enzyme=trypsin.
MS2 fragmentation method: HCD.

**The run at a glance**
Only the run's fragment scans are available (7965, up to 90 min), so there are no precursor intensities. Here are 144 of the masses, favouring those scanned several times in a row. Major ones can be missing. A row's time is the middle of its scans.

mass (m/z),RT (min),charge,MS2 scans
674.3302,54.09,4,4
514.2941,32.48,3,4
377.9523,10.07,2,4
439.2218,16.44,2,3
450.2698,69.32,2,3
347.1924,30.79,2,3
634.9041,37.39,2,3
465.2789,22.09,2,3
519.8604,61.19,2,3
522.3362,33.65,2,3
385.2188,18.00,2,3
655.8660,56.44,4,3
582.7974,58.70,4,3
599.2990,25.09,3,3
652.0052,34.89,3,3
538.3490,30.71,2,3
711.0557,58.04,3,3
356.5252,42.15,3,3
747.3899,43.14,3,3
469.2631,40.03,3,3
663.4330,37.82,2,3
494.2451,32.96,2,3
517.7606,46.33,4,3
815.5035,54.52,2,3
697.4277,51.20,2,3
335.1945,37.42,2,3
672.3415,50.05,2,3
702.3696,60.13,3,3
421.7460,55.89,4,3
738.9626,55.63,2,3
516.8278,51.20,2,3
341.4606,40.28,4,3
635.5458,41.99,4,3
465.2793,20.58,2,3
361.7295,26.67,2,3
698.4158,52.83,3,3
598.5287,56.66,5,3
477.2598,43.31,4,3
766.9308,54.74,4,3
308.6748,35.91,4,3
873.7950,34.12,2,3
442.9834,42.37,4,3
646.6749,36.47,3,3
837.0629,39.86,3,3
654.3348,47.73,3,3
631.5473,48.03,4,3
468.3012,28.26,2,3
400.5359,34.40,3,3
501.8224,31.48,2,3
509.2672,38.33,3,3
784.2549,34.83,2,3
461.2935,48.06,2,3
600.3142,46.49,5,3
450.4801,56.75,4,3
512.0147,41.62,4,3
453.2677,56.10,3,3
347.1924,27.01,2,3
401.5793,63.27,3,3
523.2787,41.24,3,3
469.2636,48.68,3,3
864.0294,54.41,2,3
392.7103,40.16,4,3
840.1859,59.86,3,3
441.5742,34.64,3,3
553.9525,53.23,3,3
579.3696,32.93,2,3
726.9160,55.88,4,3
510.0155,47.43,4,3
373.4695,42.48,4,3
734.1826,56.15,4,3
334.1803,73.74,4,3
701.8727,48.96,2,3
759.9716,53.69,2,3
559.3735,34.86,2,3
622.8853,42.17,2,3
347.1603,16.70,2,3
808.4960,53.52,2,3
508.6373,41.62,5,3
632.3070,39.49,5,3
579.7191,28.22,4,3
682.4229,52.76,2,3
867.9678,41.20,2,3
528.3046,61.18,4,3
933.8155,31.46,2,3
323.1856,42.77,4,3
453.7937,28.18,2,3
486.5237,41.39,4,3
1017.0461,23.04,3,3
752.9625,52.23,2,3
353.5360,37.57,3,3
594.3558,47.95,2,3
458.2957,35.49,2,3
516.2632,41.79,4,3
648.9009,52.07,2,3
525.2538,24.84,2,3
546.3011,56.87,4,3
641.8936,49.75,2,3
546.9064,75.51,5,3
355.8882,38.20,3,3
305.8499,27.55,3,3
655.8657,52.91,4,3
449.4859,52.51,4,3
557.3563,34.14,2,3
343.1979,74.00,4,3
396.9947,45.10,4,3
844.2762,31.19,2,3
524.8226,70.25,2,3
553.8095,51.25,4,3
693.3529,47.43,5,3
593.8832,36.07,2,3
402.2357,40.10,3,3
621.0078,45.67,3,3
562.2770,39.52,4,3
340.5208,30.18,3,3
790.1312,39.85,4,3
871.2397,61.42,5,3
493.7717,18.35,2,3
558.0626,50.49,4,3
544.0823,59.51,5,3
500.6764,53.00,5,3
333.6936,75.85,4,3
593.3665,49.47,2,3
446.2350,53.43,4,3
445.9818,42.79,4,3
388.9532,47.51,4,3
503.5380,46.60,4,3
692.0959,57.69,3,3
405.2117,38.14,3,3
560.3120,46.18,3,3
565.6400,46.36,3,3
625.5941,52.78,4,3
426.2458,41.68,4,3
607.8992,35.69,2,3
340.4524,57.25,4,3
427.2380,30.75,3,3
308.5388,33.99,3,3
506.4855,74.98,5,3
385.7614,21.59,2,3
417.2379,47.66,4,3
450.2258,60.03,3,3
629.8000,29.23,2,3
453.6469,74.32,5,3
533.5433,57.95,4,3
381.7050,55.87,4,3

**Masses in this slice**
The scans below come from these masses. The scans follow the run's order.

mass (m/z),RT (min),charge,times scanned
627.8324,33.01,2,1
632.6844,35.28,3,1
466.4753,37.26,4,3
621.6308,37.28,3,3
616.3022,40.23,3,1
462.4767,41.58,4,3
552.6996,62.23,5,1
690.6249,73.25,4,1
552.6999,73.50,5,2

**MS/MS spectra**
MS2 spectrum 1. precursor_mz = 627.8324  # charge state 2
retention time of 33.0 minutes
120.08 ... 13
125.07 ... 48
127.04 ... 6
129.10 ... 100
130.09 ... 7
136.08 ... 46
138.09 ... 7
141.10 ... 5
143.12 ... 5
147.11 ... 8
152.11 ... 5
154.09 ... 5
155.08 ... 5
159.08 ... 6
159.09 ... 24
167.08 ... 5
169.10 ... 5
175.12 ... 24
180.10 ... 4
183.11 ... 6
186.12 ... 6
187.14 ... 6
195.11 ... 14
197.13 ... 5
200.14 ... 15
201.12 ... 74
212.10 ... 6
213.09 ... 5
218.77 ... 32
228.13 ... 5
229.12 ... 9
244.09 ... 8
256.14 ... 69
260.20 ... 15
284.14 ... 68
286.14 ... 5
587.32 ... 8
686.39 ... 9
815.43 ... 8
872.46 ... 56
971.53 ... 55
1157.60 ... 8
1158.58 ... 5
Peak identities: a2 256.14, b2 284.14, y8 872.46, y9 971.53, immonium W 159.09, y1 175.12, y6 686.39, y10 1157.60, y7 815.43, y5 587.32, int VGE 286.14
Peptide matches:
1) PWVGEVNIQGR - confident, 99%

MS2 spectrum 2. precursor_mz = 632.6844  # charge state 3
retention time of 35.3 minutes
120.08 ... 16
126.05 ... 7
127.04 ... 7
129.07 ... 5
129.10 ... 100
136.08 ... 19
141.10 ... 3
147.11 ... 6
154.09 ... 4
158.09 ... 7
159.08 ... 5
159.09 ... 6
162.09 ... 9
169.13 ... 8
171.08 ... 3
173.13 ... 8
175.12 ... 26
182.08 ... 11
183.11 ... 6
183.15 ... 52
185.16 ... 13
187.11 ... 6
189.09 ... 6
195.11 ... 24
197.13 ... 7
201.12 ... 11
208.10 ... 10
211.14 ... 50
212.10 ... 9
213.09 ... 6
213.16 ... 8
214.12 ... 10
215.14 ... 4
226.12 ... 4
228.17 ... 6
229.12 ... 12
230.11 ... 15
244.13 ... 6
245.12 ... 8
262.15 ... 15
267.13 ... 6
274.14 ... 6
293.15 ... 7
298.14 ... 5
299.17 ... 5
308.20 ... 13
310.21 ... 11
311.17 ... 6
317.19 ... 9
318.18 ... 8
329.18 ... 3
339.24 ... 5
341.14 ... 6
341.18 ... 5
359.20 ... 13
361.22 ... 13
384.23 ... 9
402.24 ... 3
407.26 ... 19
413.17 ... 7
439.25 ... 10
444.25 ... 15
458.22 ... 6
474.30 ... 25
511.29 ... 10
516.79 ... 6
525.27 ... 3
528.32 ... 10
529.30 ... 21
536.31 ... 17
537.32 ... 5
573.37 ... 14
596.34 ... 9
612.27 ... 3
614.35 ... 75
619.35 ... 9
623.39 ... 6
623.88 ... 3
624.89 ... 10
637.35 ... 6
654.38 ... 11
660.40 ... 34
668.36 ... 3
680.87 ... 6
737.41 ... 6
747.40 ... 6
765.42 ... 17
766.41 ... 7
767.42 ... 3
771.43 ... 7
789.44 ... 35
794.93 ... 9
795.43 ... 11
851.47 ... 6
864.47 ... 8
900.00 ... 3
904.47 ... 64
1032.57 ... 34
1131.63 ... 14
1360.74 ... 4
Peak identities: y8 904.47, y7 789.44, y9 1032.57, y6 660.40, y1 175.12, y4 474.30, b2 195.11, b4 407.26, b7 765.42, b5 536.31, y2 262.15, y5 573.37, y10 1131.63, y3 361.22, b3 308.20, int PLV 310.21, y14^2 isotope 795.43, int PLVE 439.25, y14^2 794.93, b6-H2O 619.35, b8 864.47, y2-NH3 245.12, y7-H2O 771.43, y1-NH3 158.09, y12^2 680.87, b6 637.35, b7-H2O 747.40, y15^2 851.47, int TQV-H2O 311.17, y9^2 516.79, y12 1360.74, int TQV 329.18, y16^2 900.00, int PLVETQ 668.36
Peptide matches:
1) PPLVETQVKDESVLVSR - confident, 99%

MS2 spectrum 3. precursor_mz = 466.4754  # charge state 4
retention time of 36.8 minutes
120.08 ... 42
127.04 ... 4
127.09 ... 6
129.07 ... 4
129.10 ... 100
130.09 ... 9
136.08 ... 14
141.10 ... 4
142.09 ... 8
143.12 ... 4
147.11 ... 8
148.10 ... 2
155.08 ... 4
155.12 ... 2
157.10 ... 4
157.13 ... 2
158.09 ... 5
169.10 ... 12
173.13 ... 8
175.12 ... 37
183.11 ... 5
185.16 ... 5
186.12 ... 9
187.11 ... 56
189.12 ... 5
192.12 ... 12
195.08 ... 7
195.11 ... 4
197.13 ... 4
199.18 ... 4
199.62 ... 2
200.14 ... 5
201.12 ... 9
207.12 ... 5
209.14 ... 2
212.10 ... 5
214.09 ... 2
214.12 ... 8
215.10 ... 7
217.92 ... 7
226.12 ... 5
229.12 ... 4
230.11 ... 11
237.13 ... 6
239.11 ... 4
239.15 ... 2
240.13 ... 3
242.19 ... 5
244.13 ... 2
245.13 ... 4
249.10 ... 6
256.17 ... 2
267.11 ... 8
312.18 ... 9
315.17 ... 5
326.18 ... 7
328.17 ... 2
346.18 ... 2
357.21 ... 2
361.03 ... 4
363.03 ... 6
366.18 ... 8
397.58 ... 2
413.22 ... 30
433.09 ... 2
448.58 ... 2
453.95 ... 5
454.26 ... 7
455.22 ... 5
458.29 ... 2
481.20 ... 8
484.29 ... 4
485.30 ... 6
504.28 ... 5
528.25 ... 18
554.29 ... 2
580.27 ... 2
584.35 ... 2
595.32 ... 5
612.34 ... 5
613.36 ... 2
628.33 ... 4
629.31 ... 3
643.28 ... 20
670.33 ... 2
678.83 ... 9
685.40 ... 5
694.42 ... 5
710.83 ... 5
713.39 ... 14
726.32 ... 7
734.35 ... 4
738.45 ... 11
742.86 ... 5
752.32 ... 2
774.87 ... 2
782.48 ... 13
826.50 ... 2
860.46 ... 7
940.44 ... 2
Peak identities: immonium F 120.08, y1 175.12, y3 413.22, y5 643.28, y4 528.25, y11-CH4SO^2 678.83, y2 312.18, a3 186.12, b3 214.12, y6-CH4SO 726.32, y1-NH3 158.09, y11^2 710.83, b4 315.17, y3^2 207.12, int VRVE 484.29, y12^2 774.87
Peptide matches:
1) GGVTQVRVEFM(+15.99)DDTHR - confident, 99%

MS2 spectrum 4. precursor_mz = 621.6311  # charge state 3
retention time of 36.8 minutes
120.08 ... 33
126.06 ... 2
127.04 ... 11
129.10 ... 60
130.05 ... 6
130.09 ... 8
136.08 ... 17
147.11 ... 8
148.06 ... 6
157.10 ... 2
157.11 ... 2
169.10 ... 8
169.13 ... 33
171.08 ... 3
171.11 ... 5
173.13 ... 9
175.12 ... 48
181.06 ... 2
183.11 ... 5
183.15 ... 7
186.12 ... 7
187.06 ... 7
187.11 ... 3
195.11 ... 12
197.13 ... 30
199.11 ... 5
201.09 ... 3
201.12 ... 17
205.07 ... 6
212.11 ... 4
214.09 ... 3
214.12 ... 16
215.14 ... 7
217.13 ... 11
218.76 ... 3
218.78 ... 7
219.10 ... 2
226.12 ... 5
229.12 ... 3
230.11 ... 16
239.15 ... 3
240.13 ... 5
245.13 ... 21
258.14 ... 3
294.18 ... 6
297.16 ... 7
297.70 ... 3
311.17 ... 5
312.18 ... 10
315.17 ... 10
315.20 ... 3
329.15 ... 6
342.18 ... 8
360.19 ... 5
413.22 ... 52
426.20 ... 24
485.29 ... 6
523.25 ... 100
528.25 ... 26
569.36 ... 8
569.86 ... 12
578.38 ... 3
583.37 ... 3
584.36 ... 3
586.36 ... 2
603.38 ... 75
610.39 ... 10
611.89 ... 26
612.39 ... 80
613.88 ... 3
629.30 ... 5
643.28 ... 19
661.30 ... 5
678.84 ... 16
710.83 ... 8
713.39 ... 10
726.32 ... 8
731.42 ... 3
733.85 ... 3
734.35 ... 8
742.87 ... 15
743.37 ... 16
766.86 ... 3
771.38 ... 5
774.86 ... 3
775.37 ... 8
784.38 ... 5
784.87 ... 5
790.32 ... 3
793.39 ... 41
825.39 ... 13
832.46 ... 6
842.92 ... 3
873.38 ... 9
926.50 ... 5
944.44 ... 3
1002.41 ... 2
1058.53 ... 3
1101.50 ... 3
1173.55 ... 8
The same neutral mass as scan 3, at another charge and at about the same time. The peaks in common include that scan's b4, y1, y2, y3, y4, y5, y11^2 and y12^2.
Peak identities: y3 413.22, y1 175.12, y13-CH4SO^2 793.39, immonium F 120.08, y4 528.25, b5-NH3 426.20, y5 643.28, b3 214.12, y12-CH4SO^2 isotope 743.37, y11-CH4SO^2 678.84, y12-CH4SO^2 742.87, y13^2 825.39, y2 312.18, b4 315.17, y7-CH4SO 873.38, y11^2 710.83, a3 186.12, b4-H2O 297.16, b9 926.50, int GVT-H2O 240.13, y10^2 661.30, y10-CH4SO^2 629.30, y12^2 774.86, y6 790.32, int GVT 258.14, y9-CH4SO 1101.50, y1-H2O 157.11
Peptide matches:
1) GGVTQVRVEFM(+15.99)DDTHR - confident, 99%

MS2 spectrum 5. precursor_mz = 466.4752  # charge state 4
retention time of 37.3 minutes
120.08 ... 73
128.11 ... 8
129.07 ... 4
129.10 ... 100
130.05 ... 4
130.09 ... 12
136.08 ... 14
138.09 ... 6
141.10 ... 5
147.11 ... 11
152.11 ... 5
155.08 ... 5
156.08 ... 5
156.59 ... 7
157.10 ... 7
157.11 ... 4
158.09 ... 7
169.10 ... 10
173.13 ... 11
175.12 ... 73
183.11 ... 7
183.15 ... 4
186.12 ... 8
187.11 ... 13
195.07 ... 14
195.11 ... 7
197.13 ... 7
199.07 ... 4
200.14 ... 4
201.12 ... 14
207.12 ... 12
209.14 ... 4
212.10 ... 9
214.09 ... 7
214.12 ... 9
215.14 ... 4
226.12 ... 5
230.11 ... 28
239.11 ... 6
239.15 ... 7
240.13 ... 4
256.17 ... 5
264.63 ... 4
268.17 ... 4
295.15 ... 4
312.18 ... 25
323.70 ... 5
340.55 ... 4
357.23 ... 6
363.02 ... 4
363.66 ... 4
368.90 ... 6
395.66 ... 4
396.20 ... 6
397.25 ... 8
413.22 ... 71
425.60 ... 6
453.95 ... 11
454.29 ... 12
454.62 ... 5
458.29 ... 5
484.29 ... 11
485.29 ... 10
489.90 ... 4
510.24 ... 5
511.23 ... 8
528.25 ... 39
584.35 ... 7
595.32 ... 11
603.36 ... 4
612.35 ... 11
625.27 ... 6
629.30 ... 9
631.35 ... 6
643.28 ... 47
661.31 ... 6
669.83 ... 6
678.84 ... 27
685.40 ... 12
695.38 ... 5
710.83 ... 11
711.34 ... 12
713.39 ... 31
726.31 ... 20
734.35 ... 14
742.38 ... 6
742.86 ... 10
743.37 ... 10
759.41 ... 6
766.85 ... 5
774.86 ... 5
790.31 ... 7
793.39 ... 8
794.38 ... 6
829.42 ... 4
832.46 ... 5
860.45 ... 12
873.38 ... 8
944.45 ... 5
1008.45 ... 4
The same neutral mass as scan 4, in a different charge state and at about the same time. Recurring here: that scan's y2, y3, y4, y5, y6, y10^2, y11^2 and y12^2.
Peak identities: y1 175.12, immonium F 120.08, y3 413.22, y5 643.28, y4 528.25, y11-CH4SO^2 678.84, y2 312.18, y6-CH4SO 726.31, y3^2 207.12, y11^2 isotope 711.34, y11^2 710.83, y12-CH4SO^2 isotope 743.37, y12-CH4SO^2 742.86, b3 214.12, y10-CH4SO^2 629.30, y7-CH4SO 873.38, a3 186.12, y1-NH3 158.09, y6 790.31, y2^2 156.59, y5-H2O 625.27, y3-NH3 396.20, y10^2 661.31, y4-H2O 510.24, y12^2 774.86, y4^2 264.63, y1-H2O 157.11, y2-NH3 295.15, y6^2 395.66, y6-CH4SO^2 363.66
Peptide matches:
1) GGVTQVRVEFM(+15.99)DDTHR - confident, 99%

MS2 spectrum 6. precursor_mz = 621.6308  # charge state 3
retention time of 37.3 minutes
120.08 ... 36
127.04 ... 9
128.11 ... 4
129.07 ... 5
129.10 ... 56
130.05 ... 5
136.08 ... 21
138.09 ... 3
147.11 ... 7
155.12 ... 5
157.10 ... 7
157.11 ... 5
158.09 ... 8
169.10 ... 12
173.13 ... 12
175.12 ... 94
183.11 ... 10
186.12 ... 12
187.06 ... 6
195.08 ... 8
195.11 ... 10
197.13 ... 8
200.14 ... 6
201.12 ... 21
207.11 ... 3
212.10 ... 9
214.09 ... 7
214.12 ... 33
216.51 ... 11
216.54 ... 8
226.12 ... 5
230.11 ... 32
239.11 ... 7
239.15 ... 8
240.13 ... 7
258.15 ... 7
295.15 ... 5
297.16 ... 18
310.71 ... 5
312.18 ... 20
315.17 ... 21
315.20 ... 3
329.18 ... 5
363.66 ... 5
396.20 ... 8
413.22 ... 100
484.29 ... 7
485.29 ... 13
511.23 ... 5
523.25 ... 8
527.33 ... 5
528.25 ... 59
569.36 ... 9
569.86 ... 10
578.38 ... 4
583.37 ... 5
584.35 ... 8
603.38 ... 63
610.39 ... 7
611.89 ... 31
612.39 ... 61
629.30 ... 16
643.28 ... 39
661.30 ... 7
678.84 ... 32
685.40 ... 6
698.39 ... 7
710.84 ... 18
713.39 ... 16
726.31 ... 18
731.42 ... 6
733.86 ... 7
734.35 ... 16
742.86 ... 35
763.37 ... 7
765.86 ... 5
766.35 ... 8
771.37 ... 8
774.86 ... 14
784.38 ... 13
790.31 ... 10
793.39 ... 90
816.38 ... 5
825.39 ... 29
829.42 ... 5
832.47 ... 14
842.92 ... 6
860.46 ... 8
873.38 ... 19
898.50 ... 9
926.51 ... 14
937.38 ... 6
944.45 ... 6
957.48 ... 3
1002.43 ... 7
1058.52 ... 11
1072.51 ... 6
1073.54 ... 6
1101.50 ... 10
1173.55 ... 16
Same precursor as scan 4. Recurring here: scan 4's y3, y4, y5, y6, y10^2, y11^2, y12^2 and y13^2.
Peak identities: y3 413.22, y1 175.12, y13-CH4SO^2 793.39, y4 528.25, y5 643.28, immonium F 120.08, y12-CH4SO^2 742.86, b3 214.12, y11-CH4SO^2 678.84, y13^2 825.39, b4 315.17, y2 312.18, y7-CH4SO 873.38, y6-CH4SO 726.31, y11^2 710.84, b4-H2O 297.16, y10-CH4SO^2 629.30, b9 926.51, y12^2 774.86, int TQVR 485.29, a3 186.12, y6 790.31, y9-CH4SO 1101.50, y12-NH3^2 766.35, y3-NH3 396.20, y1-NH3 158.09, y10^2 661.30, int GVT-H2O 240.13, y8-CH4SO 1002.43, int GVT 258.15, b7 698.39, y7 937.38, y2-NH3 295.15, y13-H2O^2 816.38, int VTQ 329.18, y4-NH3 511.23, y12-H2O^2 765.86, y1-H2O 157.11, y3^2 207.11
Peptide matches:
1) GGVTQVRVEFM(+15.99)DDTHR - confident, 99%

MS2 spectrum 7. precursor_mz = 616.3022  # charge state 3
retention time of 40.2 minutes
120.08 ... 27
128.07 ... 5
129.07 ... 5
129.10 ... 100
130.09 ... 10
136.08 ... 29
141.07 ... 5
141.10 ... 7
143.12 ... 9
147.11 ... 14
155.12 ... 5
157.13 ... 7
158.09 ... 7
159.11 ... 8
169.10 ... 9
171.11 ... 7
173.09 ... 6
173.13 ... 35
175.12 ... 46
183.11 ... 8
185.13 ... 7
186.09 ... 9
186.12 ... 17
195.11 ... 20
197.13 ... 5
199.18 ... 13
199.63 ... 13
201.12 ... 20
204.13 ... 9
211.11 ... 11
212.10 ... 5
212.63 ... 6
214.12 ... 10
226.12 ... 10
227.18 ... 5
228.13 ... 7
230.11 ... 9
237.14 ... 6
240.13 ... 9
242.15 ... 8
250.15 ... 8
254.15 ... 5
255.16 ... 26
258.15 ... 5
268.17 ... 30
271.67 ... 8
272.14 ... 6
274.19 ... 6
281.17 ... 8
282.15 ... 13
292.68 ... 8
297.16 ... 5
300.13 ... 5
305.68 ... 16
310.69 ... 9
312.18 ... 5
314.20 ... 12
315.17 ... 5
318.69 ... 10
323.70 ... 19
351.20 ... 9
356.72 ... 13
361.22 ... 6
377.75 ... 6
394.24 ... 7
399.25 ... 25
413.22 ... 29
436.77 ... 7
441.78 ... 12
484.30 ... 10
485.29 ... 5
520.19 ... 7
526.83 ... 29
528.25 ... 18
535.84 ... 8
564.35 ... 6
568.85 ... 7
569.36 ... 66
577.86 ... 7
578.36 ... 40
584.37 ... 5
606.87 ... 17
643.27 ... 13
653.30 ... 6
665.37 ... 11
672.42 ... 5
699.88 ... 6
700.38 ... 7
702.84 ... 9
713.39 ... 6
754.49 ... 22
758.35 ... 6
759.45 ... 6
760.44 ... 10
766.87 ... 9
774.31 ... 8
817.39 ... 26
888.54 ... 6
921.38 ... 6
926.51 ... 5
Against scan 6, this peptide measures about 15.99 Da lighter. Recurring here: scan 6's b3, b4, b9, y1, y2, y3, y4 and y5. Shifted by that mass, divided by the ion's charge: scan 6's y6 to 774.31, y7 to 921.38, y10^2 to 653.30, y11^2 to 702.84, y12^2 to 766.87.
Peak identities: y1 175.12, y3 413.22, immonium F 120.08, y13^2 817.39, y4 528.25, a3 186.12, y5 643.27, b3 214.12, y12^2 766.87, y11^2 702.84, int GVT-H2O 240.13, y6 774.31, y1-NH3 158.09, y7 921.38, y12-NH3^2 758.35, y10^2 653.30, b4-H2O 297.16, b9 926.51, b4 315.17, int GVT 258.15, y2 312.18
Peptide matches:
1) GGVTQVRVEFMDDTHR - confident, 99%

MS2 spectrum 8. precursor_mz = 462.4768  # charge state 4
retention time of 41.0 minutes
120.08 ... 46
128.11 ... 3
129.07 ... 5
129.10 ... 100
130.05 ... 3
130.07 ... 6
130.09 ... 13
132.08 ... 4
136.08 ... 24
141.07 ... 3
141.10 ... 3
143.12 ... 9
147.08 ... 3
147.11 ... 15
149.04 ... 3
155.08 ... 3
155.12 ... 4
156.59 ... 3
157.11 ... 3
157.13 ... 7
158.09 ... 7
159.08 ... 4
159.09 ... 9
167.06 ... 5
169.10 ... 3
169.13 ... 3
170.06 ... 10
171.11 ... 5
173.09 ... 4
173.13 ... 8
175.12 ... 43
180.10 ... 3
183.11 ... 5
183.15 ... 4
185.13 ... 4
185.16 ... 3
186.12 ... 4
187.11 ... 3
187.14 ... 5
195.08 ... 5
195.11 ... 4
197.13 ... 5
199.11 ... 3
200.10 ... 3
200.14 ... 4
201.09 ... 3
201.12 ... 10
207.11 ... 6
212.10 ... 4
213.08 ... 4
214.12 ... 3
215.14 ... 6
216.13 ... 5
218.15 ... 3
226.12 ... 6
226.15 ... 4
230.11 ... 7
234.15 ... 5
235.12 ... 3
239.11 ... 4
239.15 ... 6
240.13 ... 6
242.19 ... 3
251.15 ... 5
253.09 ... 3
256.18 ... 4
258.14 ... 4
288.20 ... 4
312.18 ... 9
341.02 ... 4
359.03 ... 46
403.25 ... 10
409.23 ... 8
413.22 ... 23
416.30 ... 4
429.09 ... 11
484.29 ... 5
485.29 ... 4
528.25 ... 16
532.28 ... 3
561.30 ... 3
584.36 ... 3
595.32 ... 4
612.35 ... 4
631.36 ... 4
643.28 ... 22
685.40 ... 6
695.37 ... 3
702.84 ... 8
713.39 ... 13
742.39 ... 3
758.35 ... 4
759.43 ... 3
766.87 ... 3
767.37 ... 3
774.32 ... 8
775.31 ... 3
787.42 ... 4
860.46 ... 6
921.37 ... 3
Same neutral mass as scan 7, at another charge. The peaks in common include scan 7's y1, y2, y3, y4, y5, y6, y11^2 and y12^2.
Peak identities: immonium F 120.08, y1 175.12, y3 413.22, y5 643.28, y4 528.25, y2 312.18, y6 774.32, y11^2 702.84, y1-NH3 158.09, int GVT-H2O 240.13, y3^2 207.11, a3 186.12, y12-NH3^2 758.35, int GVT 258.14, y12^2 isotope 767.37, y12^2 766.87, b3 214.12, y2^2 156.59
Peptide matches:
1) GGVTQVRVEFMDDTHR - confident, 99%

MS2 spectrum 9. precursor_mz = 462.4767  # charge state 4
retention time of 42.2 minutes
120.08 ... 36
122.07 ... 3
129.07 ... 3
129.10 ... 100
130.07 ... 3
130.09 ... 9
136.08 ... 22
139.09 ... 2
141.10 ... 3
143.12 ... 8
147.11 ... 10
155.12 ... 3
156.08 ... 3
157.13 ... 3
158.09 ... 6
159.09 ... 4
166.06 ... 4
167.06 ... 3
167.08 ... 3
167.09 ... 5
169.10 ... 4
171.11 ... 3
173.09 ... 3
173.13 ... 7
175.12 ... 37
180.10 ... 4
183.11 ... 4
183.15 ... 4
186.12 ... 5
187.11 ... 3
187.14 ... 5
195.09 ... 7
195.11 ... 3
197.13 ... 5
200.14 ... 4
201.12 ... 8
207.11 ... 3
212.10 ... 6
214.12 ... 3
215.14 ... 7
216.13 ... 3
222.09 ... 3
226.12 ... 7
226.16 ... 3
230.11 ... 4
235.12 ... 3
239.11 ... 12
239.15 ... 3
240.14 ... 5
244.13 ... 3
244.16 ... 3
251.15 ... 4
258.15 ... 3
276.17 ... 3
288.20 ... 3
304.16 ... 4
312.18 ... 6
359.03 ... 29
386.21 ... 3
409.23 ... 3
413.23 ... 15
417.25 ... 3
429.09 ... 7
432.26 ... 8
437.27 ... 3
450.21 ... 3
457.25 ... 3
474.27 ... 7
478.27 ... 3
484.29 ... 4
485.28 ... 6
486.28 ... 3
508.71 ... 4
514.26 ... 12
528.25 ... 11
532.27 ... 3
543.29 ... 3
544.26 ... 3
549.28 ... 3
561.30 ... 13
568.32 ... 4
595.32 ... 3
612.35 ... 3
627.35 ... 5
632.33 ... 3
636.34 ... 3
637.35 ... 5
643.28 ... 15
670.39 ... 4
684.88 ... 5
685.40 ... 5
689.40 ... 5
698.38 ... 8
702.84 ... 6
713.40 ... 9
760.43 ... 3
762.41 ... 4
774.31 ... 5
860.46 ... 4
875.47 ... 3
Same precursor as scan 8. The peaks in common include that scan's y1, y2, y3, y3^2, y4, y5, y6 and y11^2.
Peak identities: y1 175.12, immonium F 120.08, y5 643.28, y3 413.23, y4 528.25, y1-NH3 158.09, y2 312.18, int TQVR 485.28, y11^2 702.84, a3 186.12, y6 774.31, int VRVE 484.29, y3^2 207.11, b3 214.12
Peptide matches:
1) GGVTQVRVEFMDDTHR - confident, 99%

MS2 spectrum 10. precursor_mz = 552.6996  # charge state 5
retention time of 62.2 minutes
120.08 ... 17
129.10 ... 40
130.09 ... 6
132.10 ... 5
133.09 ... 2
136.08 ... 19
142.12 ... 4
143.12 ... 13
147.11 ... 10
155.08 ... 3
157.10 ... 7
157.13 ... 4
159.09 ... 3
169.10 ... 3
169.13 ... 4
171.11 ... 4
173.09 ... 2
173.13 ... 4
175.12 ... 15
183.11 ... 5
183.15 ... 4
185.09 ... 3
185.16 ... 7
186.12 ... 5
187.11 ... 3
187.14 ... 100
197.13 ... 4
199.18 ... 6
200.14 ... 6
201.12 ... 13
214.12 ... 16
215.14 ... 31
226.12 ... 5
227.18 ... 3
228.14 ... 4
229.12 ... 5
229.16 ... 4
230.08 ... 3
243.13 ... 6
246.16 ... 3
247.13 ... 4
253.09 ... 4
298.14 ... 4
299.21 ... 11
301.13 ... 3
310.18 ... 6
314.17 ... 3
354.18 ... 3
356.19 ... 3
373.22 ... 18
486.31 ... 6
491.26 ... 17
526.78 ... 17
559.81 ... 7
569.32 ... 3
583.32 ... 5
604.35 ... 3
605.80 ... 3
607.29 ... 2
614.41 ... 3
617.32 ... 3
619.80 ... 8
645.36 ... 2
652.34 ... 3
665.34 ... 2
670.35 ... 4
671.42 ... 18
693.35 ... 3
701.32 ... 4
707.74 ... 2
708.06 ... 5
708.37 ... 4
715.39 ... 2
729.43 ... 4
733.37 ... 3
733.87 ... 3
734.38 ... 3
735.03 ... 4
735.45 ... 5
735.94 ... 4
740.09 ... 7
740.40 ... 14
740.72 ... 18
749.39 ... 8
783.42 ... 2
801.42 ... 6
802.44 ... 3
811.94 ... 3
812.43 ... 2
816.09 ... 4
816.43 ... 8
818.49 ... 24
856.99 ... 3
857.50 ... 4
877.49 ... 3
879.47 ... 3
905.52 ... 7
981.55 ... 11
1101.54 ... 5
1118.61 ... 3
Peak identities: a2 187.14, int VG-CO 129.10, b2 215.14, y7 818.49, immonium Y 136.08, y3 373.22, y6 671.42, immonium F 120.08, int VGG 214.12, y1 175.12, y18^3 740.40, int GL-CO 143.12, y8 981.55, int GKI 299.21, y21^3 isotope 816.43, int VG 157.10, y9^2 559.81, int LE 243.13, y4 486.31, int GK 186.12, b8 735.45, b2-H2O 197.13, int GL 171.11, int GGL 228.14, int DH 253.09, y21^3 816.09, y3-NH3 356.19, y10^2 617.32, y5 614.41, int HY 301.13, y3^2 187.11, y9 1118.61, b15-H2O^2 812.43
Peptide matches:
1) TLVGGLPPRHQQLEDHYFGKIPTR - confident, 99%

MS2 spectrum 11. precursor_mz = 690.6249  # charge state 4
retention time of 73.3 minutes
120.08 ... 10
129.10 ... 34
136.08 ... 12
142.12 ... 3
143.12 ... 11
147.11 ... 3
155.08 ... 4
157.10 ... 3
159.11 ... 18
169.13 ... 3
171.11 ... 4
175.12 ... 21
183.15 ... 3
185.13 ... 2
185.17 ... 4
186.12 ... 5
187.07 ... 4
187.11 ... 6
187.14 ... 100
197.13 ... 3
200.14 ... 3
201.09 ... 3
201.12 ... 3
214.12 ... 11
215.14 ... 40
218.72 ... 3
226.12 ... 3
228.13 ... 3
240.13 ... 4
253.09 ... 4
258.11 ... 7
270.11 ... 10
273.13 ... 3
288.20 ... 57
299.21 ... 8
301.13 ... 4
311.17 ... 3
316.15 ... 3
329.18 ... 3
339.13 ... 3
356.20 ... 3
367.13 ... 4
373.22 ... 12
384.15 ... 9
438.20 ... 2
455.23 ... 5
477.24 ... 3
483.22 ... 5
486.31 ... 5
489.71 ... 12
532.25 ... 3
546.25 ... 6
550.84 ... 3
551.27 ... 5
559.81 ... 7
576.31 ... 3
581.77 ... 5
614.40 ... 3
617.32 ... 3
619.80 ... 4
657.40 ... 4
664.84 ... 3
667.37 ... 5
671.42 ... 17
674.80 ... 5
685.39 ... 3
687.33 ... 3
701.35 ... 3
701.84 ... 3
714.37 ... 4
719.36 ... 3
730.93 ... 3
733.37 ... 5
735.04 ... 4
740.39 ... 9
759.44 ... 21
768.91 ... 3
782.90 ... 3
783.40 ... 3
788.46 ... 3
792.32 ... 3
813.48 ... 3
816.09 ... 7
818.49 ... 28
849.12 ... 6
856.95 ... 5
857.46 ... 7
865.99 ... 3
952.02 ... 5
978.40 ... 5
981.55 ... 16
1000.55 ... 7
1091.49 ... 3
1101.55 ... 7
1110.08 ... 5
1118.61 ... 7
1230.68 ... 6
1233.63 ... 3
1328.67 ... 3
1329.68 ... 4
The same neutral mass as scan 10, at another charge, but 11 min later. Shared peaks include scan 10's y6, y7, y8, y9, y9^2, y10^2, y18^3 and y21^3.
Peak identities: a2 187.14, b2 215.14, int VG-CO 129.10, y7 818.49, y1 175.12, y6 671.42, y8 981.55, y3 373.22, immonium Y 136.08, int VGG 214.12, int GL-CO 143.12, immonium F 120.08, y18^3 740.39, int GKI 299.21, y9^2 559.81, y21^3 816.09, y18-NH3^2 1101.55, y9 1118.61, y22^3 849.12, y4 486.31, y18^2 1110.08, int GK 186.12, int DH 253.09, int HY 301.13, int GL 171.11, int VG 157.10, b2-H2O 197.13, int GGL 228.13, y3-NH3 356.20, int HY-CO 273.13, y10 1233.63, y5 614.40, y10^2 617.32
Peptide matches:
1) TLVGGLPPRHQQLEDHYFGKIPTR - confident, 99%

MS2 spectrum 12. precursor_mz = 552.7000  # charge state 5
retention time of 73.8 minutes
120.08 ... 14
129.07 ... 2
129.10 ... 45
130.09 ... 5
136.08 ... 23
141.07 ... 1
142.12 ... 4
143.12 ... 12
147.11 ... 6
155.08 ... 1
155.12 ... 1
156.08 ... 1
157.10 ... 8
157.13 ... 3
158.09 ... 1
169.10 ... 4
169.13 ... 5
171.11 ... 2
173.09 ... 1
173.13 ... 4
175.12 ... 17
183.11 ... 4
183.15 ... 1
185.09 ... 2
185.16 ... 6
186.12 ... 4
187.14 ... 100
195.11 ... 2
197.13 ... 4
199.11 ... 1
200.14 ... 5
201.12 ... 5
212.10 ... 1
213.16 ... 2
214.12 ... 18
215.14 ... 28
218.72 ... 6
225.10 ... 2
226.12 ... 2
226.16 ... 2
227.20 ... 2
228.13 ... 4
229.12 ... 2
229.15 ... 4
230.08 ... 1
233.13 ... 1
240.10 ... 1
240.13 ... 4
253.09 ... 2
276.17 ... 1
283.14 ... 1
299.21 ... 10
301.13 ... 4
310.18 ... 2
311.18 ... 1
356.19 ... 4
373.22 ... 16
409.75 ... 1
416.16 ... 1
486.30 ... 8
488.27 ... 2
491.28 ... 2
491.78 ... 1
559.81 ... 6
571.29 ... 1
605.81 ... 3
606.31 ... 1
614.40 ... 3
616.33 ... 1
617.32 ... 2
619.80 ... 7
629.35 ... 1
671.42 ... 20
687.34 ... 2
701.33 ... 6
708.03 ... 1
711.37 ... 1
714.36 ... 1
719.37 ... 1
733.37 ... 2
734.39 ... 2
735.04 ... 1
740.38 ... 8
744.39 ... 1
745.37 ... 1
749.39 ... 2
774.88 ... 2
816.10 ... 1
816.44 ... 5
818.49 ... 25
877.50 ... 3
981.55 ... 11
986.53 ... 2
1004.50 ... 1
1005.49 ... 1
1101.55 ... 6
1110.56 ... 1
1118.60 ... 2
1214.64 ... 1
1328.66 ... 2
Same precursor as scan 10, but 12 min later. The peaks in common include that scan's y6, y7, y8, y9, y9^2, y10^2, y18^3 and y21^3.
Peak identities: a2 187.14, int VG-CO 129.10, b2 215.14, y7 818.49, immonium Y 136.08, y6 671.42, int VGG 214.12, y1 175.12, y3 373.22, immonium F 120.08, int GL-CO 143.12, y8 981.55, int GKI 299.21, int VG 157.10, y18^3 740.38, y4 486.30, y9^2 559.81, int LV-CO 185.16, y18-NH3^2 1101.55, int HY 301.13, b2-H2O 197.13, int GGL 228.13, int GK 186.12, y3-NH3 356.19, y5 614.40, y9 1118.60, int GL 171.11, int DH-CO 225.10, int PPRH 488.27, int DH 253.09, int LV 213.16, y8^2 491.28, y10^2 617.32, int PP 195.11, y16-NH3^2 1004.50, y17^3 708.03, int PPRHQQ 744.39, int PT 199.11, y21^3 816.10, y7^2 409.75, int DHY 416.16, y21-H2O^2 1214.64, y1-NH3 158.09, y2 276.17
Peptide matches:
1) TLVGGLPPRHQQLEDHYFGKIPTR - confident, 99%

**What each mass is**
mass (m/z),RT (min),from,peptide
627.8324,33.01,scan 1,PWVGEVNIQGR
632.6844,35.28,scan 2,PPLVETQVKDESVLVSR
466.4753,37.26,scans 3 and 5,GGVTQVRVEFM(+15.99)DDTHR
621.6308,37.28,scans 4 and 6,GGVTQVRVEFM(+15.99)DDTHR
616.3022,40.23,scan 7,GGVTQVRVEFMDDTHR
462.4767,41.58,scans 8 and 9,GGVTQVRVEFMDDTHR
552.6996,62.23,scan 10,TLVGGLPPRHQQLEDHYFGKIPTR
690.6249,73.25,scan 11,TLVGGLPPRHQQLEDHYFGKIPTR
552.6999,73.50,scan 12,TLVGGLPPRHQQLEDHYFGKIPTR